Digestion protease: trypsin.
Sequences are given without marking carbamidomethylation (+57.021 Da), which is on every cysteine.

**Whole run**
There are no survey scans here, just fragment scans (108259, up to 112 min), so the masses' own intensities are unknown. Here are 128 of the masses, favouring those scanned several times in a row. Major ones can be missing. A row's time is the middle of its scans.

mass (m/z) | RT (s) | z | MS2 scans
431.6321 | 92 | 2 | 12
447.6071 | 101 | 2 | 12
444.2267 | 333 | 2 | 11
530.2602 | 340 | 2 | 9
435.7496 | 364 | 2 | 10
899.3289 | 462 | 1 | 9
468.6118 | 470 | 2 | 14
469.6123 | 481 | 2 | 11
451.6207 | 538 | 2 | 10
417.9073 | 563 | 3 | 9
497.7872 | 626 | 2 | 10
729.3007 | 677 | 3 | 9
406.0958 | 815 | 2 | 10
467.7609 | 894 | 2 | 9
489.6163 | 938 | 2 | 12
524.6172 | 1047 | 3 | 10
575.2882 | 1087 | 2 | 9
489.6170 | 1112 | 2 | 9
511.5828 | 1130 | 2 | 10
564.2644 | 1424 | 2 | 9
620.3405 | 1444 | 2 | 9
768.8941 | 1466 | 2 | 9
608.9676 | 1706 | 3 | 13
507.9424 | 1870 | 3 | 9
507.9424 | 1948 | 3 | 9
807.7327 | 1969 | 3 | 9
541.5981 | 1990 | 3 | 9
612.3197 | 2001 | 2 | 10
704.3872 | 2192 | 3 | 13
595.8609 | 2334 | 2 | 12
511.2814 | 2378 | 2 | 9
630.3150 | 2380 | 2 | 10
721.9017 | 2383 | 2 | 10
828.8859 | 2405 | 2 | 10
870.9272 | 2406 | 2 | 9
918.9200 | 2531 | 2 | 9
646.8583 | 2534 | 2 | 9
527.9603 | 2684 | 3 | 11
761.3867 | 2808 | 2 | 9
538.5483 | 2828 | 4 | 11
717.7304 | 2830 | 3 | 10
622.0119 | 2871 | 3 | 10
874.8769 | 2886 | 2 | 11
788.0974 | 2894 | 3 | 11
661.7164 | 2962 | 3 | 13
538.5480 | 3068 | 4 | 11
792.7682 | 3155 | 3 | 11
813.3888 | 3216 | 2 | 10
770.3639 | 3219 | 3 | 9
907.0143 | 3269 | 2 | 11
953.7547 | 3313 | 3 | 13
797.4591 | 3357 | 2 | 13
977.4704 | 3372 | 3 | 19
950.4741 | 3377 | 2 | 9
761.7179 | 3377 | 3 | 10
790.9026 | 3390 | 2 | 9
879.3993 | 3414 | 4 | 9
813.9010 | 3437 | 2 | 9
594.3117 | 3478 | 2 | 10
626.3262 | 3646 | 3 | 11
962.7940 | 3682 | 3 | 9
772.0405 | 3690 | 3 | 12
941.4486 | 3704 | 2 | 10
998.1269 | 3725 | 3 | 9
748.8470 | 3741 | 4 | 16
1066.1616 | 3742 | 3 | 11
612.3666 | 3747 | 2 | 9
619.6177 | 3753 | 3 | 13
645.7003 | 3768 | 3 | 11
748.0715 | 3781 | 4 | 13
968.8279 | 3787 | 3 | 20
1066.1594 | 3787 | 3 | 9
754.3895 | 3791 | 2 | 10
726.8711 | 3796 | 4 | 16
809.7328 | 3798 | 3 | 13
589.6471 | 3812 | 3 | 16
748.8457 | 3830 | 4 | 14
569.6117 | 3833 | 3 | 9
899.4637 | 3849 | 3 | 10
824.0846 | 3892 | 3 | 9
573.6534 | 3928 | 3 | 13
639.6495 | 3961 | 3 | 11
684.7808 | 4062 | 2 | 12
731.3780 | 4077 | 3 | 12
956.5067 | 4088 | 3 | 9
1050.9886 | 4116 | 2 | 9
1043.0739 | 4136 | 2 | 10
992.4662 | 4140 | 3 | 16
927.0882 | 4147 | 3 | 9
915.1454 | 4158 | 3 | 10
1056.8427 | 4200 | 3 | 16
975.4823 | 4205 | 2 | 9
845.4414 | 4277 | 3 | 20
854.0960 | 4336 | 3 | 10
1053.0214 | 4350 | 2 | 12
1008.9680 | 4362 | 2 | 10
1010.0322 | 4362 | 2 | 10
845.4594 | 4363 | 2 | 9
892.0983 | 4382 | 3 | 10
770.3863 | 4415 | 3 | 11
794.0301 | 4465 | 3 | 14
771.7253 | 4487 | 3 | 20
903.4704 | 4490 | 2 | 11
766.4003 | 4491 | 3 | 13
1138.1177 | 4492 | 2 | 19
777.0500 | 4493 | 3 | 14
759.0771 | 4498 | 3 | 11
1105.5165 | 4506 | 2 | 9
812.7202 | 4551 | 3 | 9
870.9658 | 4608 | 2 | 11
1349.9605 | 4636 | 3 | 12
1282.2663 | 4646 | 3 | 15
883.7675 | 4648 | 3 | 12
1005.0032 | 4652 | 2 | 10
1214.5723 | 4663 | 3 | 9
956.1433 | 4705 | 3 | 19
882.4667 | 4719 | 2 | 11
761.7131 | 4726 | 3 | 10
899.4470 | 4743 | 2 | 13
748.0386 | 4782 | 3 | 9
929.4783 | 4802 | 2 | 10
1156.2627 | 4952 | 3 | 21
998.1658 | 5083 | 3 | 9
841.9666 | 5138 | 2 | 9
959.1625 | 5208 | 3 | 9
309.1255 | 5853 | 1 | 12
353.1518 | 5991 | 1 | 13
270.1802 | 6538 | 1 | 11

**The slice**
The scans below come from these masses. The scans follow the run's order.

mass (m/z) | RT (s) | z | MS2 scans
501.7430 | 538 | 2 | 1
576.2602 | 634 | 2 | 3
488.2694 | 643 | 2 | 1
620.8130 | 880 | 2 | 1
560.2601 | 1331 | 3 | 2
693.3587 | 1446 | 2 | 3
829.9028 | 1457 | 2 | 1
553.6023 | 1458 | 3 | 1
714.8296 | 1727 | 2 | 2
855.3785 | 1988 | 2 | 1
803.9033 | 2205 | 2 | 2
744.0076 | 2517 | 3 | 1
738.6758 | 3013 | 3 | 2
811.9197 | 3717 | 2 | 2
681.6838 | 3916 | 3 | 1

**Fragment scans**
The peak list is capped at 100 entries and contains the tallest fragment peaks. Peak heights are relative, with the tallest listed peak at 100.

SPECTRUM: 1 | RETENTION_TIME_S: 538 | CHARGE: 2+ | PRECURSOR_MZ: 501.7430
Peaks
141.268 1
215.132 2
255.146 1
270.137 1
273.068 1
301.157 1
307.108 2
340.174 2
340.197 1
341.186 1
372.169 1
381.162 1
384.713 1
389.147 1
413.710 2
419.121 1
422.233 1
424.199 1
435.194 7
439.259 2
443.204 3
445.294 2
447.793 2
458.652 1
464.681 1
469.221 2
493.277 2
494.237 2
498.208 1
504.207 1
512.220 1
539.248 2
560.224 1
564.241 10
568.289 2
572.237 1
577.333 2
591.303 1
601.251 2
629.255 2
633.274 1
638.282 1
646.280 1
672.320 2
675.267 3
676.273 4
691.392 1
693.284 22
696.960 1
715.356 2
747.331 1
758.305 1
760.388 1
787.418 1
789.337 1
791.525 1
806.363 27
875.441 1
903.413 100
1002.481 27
Fragment annotation: 435.19 is y4 | 564.24 is y5 | 693.28 is y6 | 806.36 is y7 | 903.41 is y8 | 439.26 is b4 | 568.29 is b5 | 675.27 is y6-H2O | 789.34 is y7-NH3 | 443.20 is y8-H2O(2+) | 1002.48 is precursor | 372.17 is internal LEE | 419.12 is internal EEC | 469.22 is internal PLEE | 629.26 is internal PLEEC
Candidate sequences:
1. VPLEECAGK (0.99)

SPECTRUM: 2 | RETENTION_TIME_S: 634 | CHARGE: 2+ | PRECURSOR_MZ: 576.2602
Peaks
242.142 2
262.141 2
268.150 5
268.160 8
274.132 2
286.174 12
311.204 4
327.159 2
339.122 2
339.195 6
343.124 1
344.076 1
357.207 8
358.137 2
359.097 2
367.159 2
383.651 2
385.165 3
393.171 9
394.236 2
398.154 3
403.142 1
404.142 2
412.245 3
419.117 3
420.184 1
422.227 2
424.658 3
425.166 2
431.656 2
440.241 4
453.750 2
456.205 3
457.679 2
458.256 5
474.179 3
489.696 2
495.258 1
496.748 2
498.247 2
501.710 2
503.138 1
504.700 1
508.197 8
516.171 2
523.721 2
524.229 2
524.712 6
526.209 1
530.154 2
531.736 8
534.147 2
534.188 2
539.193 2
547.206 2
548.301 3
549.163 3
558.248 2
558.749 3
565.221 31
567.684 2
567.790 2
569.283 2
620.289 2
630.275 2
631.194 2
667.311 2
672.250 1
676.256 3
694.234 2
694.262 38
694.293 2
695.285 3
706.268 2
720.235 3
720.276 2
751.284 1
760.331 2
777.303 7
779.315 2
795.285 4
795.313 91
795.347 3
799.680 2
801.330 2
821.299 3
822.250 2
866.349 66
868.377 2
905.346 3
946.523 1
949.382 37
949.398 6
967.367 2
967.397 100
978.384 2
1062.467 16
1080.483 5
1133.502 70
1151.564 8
Fragment annotation: 262.14 is y2 | 393.17 is y3 | 508.20 is y4 | 565.22 is y5 | 694.26 is y6 | 795.31 is y7 | 398.15 is y7(2+) | 866.35 is y8 | 967.40 is y9 | 1080.48 is y10 | 286.17 is b3 | 357.21 is b4 | 458.26 is b5 | 547.21 is y5-H2O | 676.26 is y6-H2O | 339.12 is y6-NH3(2+) | 777.30 is y7-H2O | 425.17 is y8-NH3(2+) | 949.40 is y9-H2O | 1062.47 is y10-H2O | 531.74 is y10-H2O(2+) | 268.16 is b3-H2O | 339.20 is b4-H2O | 440.24 is b5-H2O | 569.28 is b6-H2O | 403.14 is internal TEGD | 419.12 is internal GDMD
Candidate sequences:
1. ALTATEGDMDK (0.99)

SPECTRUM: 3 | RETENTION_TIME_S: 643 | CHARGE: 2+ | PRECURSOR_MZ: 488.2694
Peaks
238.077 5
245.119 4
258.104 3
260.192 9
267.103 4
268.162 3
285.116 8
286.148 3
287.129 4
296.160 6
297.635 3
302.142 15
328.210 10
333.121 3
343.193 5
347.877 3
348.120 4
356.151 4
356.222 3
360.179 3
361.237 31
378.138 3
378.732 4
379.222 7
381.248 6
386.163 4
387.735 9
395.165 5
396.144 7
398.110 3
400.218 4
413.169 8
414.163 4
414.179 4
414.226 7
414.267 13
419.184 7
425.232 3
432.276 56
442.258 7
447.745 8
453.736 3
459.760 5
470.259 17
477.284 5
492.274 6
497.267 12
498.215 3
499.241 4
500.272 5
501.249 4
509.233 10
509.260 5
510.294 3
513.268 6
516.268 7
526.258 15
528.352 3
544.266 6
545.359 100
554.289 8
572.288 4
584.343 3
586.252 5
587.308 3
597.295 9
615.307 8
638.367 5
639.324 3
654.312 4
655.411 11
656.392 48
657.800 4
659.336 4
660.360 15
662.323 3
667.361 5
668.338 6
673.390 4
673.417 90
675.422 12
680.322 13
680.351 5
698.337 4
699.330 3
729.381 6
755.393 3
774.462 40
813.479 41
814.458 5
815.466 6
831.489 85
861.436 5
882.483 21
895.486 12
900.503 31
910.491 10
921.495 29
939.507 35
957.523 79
Fragment annotation: 260.19 is y2 | 361.24 is y3 | 432.28 is y4 | 545.36 is y5 | 673.42 is y6 | 774.46 is y7 | 387.74 is y7(2+) | 831.49 is y8 | 459.76 is y9(2+) | 544.27 is b6 | 615.31 is b7 | 414.27 is y4-H2O | 655.41 is y6-H2O | 656.39 is y6-NH3 | 328.21 is y6-H2O(2+) | 378.73 is y7-H2O(2+) | 379.22 is y7-NH3(2+) | 813.48 is y8-H2O | 814.46 is y8-NH3 | 900.50 is y9-H2O | 285.12 is b4-H2O | 413.17 is b5-H2O | 526.26 is b6-H2O | 597.30 is b7-H2O | 698.34 is b8-H2O | 516.27 is a6 | 587.31 is a7 | 287.13 is internal GTQ | 343.19 is internal TQL | 414.23 is internal TQLA
Candidate sequences:
1. GSGTQLATIK (0.99)

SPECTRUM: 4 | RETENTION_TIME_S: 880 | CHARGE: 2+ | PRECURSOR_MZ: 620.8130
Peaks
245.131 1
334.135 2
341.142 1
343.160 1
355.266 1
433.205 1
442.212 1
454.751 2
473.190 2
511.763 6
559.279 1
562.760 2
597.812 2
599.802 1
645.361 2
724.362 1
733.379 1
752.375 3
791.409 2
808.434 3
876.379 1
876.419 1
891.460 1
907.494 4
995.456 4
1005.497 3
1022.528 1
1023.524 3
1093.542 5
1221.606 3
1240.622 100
Fragment annotation: 645.36 is y5 | 808.43 is y6 | 907.49 is y7 | 1022.53 is y8 | 511.76 is y8(2+) | 1093.54 is y9 | 334.14 is b3 | 433.21 is b4 | 752.38 is b6 | 995.46 is b8 | 791.41 is y6-NH3 | 1005.50 is y8-NH3 | 1240.62 is precursor
Candidate sequences:
1. FADVYRENVK (0.99)

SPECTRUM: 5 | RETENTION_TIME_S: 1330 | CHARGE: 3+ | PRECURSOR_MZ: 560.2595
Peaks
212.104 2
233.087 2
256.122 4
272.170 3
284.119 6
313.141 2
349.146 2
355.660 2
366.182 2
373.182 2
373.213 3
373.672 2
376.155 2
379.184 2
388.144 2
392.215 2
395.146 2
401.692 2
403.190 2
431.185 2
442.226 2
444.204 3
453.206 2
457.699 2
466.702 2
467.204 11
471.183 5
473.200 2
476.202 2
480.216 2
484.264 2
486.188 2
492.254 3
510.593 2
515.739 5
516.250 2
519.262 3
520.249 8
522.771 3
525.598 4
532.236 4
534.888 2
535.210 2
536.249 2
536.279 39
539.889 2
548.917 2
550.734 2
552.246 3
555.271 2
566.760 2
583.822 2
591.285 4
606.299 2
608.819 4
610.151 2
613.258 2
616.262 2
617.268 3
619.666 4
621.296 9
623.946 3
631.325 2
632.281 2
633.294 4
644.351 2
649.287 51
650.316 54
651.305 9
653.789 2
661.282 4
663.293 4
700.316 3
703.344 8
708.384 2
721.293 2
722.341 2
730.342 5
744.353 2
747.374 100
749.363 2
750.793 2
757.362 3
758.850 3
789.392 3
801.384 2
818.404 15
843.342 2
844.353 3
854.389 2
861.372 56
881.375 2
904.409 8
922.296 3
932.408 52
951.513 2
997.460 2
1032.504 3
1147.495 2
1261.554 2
Fragment annotation: 272.17 is y2 | 373.21 is y3 | 536.28 is y4 | 650.32 is y5 | 747.37 is y6 | 818.40 is y7 | 515.74 is y9(2+) | 373.18 is b3 | 520.25 is b4 | 649.29 is b5 | 373.67 is b6(2+) | 861.37 is b7 | 431.19 is b7(2+) | 932.41 is b8 | 466.70 is b8(2+) | 653.79 is b11(2+) | 519.26 is y4-NH3 | 633.29 is y5-NH3 | 730.34 is y6-NH3 | 801.38 is y7-NH3 | 843.34 is b7-H2O | 844.35 is b7-NH3 | 457.70 is b8-H2O(2+) | 492.25 is a4 | 621.30 is a5 | 904.41 is a8
Candidate sequences:
1. SREFEPDAPNYTPR (0.99)

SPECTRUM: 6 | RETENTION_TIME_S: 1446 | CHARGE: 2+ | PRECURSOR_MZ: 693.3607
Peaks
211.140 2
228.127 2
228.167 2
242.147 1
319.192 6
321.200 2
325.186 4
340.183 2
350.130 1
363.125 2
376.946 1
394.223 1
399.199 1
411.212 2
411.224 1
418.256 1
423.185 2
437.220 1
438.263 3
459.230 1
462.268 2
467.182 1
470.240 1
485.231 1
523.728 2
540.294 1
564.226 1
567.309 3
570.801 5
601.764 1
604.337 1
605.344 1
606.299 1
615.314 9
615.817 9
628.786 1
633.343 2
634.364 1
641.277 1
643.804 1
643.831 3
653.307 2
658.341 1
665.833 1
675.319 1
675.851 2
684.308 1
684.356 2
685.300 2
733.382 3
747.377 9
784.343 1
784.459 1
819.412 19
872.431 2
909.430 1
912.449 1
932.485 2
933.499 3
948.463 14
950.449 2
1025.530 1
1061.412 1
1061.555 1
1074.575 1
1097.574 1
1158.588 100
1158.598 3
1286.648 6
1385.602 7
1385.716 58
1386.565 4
Fragment annotation: 319.19 is y3 | 418.26 is y4 | 633.34 is y6 | 819.41 is y8 | 948.46 is y9 | 1061.56 is y10 | 1158.60 is y11 | 615.31 is y12(2+) | 1286.65 is y13 | 643.83 is y13(2+) | 325.19 is b4 | 438.26 is b5 | 567.31 is b6 | 570.80 is y11-H2O(2+) | 950.45 is b10-H2O | 684.36 is precursor-H2O(2+) | 1385.72 is precursor | 340.18 is internal PIE | 615.82 is y12(2+) iso1
Candidate sequences:
1. VGAPIEADTNVTAK (0.99)

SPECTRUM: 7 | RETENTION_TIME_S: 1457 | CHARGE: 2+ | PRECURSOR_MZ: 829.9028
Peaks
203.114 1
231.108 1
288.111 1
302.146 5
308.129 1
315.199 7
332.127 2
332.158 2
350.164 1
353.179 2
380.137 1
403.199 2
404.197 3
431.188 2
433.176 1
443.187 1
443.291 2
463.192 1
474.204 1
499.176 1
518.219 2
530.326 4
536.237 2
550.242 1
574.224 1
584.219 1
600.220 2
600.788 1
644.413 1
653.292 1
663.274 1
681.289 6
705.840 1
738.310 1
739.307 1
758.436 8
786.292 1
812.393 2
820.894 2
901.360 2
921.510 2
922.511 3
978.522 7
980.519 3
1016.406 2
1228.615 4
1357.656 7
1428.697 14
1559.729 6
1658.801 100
Fragment annotation: 315.20 is y3 | 443.29 is y4 | 530.33 is y5 | 758.44 is y7 | 921.51 is y8 | 978.52 is y9 | 1228.62 is y11 | 1357.66 is y12 | 1428.70 is y13 | 1559.73 is y14 | 302.15 is b3 | 431.19 is b4 | 518.22 is b5 | 681.29 is b6 | 738.31 is b7 | 901.36 is b8 | 1016.41 is b9 | 705.84 is y13-H2O(2+) | 663.27 is b6-H2O | 403.20 is a4 | 653.29 is a6 | 820.89 is precursor-H2O(2+) | 1658.80 is precursor | 332.13 is internal MAE | 499.18 is internal YGYD
Candidate sequences:
1. VMAESYGYDISKPAK (0.99)

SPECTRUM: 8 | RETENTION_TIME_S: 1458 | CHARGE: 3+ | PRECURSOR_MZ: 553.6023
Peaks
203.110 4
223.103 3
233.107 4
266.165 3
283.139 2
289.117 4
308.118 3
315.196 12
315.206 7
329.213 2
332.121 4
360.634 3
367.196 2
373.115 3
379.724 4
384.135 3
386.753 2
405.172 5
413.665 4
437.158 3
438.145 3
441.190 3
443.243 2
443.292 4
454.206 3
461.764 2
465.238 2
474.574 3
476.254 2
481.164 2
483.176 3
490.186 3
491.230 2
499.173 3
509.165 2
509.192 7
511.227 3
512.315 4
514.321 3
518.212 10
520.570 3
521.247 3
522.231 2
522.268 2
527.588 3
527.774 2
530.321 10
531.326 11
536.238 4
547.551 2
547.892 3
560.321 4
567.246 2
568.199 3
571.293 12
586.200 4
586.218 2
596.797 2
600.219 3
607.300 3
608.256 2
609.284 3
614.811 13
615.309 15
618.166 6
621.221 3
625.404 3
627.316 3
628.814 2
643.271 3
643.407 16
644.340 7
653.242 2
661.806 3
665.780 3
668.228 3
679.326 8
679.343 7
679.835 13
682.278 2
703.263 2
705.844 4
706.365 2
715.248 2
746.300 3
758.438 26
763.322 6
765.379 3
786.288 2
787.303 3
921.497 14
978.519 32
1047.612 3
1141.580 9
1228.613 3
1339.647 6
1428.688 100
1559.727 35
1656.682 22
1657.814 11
Same neutral mass as scan 7, in a different charge state and at about the same time. Shared peaks include that scan's y4, y5, y7, y8, y9, y11, y13 and y14.
Fragment annotation: 315.21 is y3 | 443.29 is y4 | 530.32 is y5 | 643.41 is y6 | 758.44 is y7 | 379.72 is y7(2+) | 921.50 is y8 | 978.52 is y9 | 1141.58 is y10 | 571.29 is y10(2+) | 1228.61 is y11 | 614.81 is y11(2+) | 679.33 is y12(2+) | 1428.69 is y13 | 1559.73 is y14 | 512.32 is y5-H2O | 625.40 is y6-H2O | 1339.65 is y12-H2O | 705.84 is y13-H2O(2+) | 615.31 is y11(2+) iso1
Candidate sequences:
1. VMAESYGYDISKPAK (0.99)

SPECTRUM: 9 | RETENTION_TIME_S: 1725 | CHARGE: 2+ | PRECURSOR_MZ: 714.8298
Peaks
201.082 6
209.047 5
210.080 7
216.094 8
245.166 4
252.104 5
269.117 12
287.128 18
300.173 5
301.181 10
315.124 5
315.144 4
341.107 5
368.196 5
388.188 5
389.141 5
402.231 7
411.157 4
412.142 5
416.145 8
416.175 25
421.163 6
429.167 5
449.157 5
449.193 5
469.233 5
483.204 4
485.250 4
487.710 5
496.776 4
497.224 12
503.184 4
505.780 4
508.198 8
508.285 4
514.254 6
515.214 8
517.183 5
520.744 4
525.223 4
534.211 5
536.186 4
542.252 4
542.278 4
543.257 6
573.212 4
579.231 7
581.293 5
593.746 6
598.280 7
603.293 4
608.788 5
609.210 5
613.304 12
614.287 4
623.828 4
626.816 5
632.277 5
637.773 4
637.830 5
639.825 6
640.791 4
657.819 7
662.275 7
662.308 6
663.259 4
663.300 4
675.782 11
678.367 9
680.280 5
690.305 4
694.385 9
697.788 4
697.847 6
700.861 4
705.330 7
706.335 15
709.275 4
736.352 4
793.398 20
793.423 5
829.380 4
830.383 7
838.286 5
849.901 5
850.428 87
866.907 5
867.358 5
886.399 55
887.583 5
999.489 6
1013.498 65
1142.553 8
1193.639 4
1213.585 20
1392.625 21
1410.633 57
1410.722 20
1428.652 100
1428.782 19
Fragment annotation: 402.23 is y4 | 793.40 is y7 | 850.43 is y8 | 1013.50 is y9 | 1142.55 is y10 | 1213.59 is y11 | 657.82 is y12(2+) | 216.09 is b2 | 416.18 is b4 | 579.23 is b5 | 598.28 is y11-H2O(2+) | 706.34 is precursor-NH3(2+) | 1428.65 is precursor
Candidate sequences:
1. NTAEYGDYITGPK (0.99)

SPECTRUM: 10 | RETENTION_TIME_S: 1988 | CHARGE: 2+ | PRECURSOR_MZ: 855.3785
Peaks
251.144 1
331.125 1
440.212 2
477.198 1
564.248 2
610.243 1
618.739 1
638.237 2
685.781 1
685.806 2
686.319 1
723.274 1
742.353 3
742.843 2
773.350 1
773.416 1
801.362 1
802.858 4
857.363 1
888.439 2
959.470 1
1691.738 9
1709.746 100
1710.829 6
Fragment annotation: 773.42 is y7 | 888.44 is y8 | 959.47 is y9 | 685.81 is y12(2+) | 742.35 is y13(2+) | 610.24 is b11-NH3(2+) | 1709.75 is precursor
Candidate sequences:
1. (-17.03)-QDIHCNADVAEEVAR (0.90)

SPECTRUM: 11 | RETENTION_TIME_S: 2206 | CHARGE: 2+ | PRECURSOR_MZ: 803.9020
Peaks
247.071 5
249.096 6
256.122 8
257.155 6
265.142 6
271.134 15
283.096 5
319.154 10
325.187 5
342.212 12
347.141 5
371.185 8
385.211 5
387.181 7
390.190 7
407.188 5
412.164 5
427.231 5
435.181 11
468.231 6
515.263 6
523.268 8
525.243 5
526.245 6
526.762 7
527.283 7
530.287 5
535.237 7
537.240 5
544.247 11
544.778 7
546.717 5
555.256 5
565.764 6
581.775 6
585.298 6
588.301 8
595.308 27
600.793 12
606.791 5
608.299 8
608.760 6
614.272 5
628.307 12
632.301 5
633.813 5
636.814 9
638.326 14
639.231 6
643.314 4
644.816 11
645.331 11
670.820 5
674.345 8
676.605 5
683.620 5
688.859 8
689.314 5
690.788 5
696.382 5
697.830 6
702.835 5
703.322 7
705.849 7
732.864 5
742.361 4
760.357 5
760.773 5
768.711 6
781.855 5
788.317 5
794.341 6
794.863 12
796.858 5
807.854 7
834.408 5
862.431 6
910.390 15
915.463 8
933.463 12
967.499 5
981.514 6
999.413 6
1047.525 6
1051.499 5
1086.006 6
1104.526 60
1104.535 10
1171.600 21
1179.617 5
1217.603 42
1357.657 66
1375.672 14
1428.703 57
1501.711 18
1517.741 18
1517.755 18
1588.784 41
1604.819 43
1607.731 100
Fragment annotation: 319.15 is y4 | 390.19 is y5 | 674.35 is y8 | 732.86 is y14(2+) | 435.18 is b4 | 933.46 is b8 | 1047.53 is b9 | 1104.54 is b10 | 1217.60 is b11 | 644.82 is b12(2+) | 1375.67 is b13 | 1517.76 is b15 | 915.46 is b8-H2O | 515.26 is b9-H2O(2+) | 544.25 is b10-NH3(2+) | 600.79 is b11-NH3(2+) | 1357.66 is b13-H2O | 1428.70 is b14-H2O | 407.19 is a4
Candidate sequences:
1. AAEYKELQNGIASAAA (0.99)

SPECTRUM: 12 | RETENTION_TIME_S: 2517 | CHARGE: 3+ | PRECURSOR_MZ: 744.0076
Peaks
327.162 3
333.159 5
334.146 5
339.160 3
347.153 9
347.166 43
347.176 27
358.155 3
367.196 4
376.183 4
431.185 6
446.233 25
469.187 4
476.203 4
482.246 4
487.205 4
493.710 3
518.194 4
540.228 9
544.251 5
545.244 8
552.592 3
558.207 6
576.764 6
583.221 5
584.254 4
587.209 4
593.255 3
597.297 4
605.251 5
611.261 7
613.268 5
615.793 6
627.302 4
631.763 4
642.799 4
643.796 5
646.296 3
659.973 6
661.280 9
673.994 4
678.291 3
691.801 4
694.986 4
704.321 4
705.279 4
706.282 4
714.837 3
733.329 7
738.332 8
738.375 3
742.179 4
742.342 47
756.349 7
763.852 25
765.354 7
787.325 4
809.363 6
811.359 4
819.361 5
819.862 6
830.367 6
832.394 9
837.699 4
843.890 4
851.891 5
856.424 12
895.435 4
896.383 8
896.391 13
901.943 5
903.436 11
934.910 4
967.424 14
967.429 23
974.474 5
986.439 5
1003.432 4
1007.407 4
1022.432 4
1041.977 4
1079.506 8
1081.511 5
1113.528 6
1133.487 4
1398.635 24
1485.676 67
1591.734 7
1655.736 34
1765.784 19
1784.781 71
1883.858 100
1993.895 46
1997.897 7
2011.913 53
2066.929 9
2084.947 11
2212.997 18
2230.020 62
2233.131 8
Fragment annotation: 545.24 is y5 | 646.30 is y6 | 809.36 is y7 | 896.39 is y8 | 967.43 is y9 | 642.80 is y12(2+) | 1398.64 is y13 | 763.85 is y14(2+) | 1655.74 is y15 | 1784.78 is y16 | 1883.86 is y17 | 2011.91 is y18 | 1041.98 is y19(2+) | 694.99 is y19(3+) | 347.18 is b3 | 446.23 is b4 | 704.32 is b6 | 832.39 is b7 | 1003.43 is b9 | 1591.73 is y15-CH4SO | 819.36 is y15-H2O(2+) | 819.86 is y15-NH3(2+) | 1993.90 is y18-H2O | 986.44 is b9-NH3 | 1133.49 is b10-NH3 | 738.33 is precursor-NH3(3+) | 2230.02 is precursor
Candidate sequences:
1. FAQVEEQNGFIASYTHM(+15.99)GGK (0.99)

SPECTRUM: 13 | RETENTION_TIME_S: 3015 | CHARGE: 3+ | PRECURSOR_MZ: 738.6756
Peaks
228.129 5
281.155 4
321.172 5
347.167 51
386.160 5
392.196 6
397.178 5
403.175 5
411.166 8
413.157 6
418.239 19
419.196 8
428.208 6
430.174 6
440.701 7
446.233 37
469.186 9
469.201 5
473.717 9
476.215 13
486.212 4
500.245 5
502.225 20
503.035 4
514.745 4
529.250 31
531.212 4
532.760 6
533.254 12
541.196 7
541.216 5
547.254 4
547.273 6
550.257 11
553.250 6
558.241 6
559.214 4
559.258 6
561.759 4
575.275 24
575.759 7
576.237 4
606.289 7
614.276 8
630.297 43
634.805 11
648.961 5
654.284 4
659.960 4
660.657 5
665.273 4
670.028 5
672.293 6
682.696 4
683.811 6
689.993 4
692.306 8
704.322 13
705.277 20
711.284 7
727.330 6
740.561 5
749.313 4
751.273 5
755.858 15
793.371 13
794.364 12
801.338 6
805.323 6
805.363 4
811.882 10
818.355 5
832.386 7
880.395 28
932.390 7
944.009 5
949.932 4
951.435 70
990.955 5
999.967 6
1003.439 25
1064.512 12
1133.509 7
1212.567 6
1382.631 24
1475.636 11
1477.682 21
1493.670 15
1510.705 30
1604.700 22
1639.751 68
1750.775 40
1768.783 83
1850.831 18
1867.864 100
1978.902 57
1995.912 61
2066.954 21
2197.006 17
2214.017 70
Compared with scan 12, this peptide measures about 16.00 Da lighter. Shared peaks include scan 12's b3, b4, b6, b7 and b9. Shifted by that mass: that scan's y5 to 529.25, y6 to 630.30, y7 to 793.37, y8 to 880.40, y9 to 951.44.
Fragment annotation: 392.20 is y4 | 529.25 is y5 | 630.30 is y6 | 793.37 is y7 | 397.18 is y7(2+) | 880.40 is y8 | 440.70 is y8(2+) | 951.44 is y9 | 476.22 is y9(2+) | 1064.51 is y10 | 532.76 is y10(2+) | 606.29 is y11(2+) | 634.81 is y12(2+) | 1382.63 is y13 | 1510.71 is y14 | 755.86 is y14(2+) | 1639.75 is y15 | 1768.78 is y16 | 1867.86 is y17 | 1995.91 is y18 | 2066.95 is y19 | 347.17 is b3 | 446.23 is b4 | 575.28 is b5 | 704.32 is b6 | 832.39 is b7 | 1003.44 is b9 | 1493.67 is y14-NH3 | 811.88 is y15-NH3(2+) | 1750.78 is y16-H2O | 1850.83 is y17-NH3 | 1978.90 is y18-NH3 | 1133.51 is b10-NH3 | 2214.02 is precursor
Candidate sequences:
1. FAQVEEQNGFIASYTHMGGK (0.99)

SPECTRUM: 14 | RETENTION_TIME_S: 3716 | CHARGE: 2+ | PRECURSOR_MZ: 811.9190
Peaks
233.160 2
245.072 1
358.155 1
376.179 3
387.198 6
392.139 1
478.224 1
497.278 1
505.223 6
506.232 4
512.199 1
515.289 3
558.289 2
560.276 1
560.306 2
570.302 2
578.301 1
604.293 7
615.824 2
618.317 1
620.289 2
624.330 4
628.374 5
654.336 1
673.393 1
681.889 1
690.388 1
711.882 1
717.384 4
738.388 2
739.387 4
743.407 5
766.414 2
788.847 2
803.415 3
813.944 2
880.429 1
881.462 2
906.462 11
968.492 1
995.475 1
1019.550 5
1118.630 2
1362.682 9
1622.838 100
Fragment annotation: 387.20 is y3 | 515.29 is y4 | 628.37 is y5 | 743.41 is y6 | 906.46 is y7 | 1019.55 is y8 | 1118.63 is y9 | 624.33 is y10(2+) | 1362.68 is y11 | 738.39 is y12(2+) | 376.18 is b3 | 505.22 is b4 | 604.29 is b5 | 717.38 is b6 | 880.43 is b7 | 995.48 is b8 | 497.28 is y4-H2O | 615.82 is y10-NH3(2+) | 233.16 is a2 | 803.42 is precursor-NH3(2+) | 1622.84 is precursor
Candidate sequences:
1. FLDEVLYDIKPDR (0.99)

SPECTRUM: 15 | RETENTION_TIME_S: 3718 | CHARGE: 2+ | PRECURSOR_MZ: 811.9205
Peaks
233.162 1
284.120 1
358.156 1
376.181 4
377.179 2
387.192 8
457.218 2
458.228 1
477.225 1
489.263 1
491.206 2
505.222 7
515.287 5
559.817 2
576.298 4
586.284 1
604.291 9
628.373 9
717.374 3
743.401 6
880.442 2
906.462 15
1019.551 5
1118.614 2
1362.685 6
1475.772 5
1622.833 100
The same precursor as scan 14 and at about the same time. Shared peaks include scan 14's y3, y4, y5, y6, y7, y8, y9 and y11.
Fragment annotation: 387.19 is y3 | 515.29 is y4 | 628.37 is y5 | 743.40 is y6 | 906.46 is y7 | 1019.55 is y8 | 1118.61 is y9 | 559.82 is y9(2+) | 1362.69 is y11 | 1475.77 is y12 | 376.18 is b3 | 505.22 is b4 | 604.29 is b5 | 717.37 is b6 | 880.44 is b7 | 586.28 is b5-H2O | 233.16 is a2 | 576.30 is a5 | 1622.83 is precursor | 358.16 is internal LDE
Candidate sequences:
1. FLDEVLYDIKPDR (0.99)

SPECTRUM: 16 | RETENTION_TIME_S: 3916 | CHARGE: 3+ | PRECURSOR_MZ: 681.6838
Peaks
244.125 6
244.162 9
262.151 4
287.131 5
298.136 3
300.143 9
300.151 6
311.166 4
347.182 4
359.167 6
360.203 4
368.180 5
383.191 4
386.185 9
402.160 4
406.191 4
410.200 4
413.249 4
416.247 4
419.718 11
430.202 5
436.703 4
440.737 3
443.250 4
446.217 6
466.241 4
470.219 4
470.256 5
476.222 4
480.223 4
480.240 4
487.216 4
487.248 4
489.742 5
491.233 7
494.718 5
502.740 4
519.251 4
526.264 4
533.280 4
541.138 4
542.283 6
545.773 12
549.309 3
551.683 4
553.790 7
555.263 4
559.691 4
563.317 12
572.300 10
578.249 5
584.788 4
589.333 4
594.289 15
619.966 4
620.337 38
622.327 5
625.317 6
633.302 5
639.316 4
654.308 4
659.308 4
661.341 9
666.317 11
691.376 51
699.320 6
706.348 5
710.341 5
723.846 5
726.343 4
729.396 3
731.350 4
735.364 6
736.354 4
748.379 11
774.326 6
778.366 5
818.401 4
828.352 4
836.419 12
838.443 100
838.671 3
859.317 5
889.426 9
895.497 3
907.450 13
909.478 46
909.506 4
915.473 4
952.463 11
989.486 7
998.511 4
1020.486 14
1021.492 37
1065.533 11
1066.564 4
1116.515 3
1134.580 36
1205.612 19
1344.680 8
Fragment annotation: 244.16 is y2 | 416.25 is y4 | 563.32 is y5 | 620.34 is y6 | 691.38 is y7 | 838.44 is y8 | 419.72 is y8(2+) | 909.48 is y9 | 244.13 is b2 | 572.30 is b5 | 735.36 is b6 | 368.18 is b6(2+) | 836.42 is b7 | 907.45 is b8 | 1021.49 is b9 | 1134.58 is b10 | 1205.61 is b11 | 818.40 is b7-H2O | 410.20 is b7-NH3(2+) | 889.43 is b8-H2O | 502.74 is b9-NH3(2+) | 287.13 is internal TAN
Candidate sequences:
1. DKLSQYTANIAFAGFTAPK (0.99)

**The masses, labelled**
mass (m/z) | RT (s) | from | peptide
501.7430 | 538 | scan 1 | VPLEECAGK
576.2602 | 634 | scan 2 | ALTATEGDMDK
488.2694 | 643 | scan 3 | GSGTQLATIK
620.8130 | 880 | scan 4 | FADVYRENVK
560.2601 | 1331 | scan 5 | SREFEPDAPNYTPR
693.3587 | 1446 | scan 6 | VGAPIEADTNVTAK
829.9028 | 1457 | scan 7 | VMAESYGYDISKPAK
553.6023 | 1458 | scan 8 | VMAESYGYDISKPAK
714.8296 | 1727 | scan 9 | NTAEYGDYITGPK
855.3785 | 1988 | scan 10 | (-17.03)-QDIHCNADVAEEVAR
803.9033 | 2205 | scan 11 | AAEYKELQNGIASAAA
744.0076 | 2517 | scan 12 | FAQVEEQNGFIASYTHM(+15.99)GGK
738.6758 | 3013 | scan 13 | FAQVEEQNGFIASYTHMGGK
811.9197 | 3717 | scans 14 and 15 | FLDEVLYDIKPDR
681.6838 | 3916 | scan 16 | DKLSQYTANIAFAGFTAPK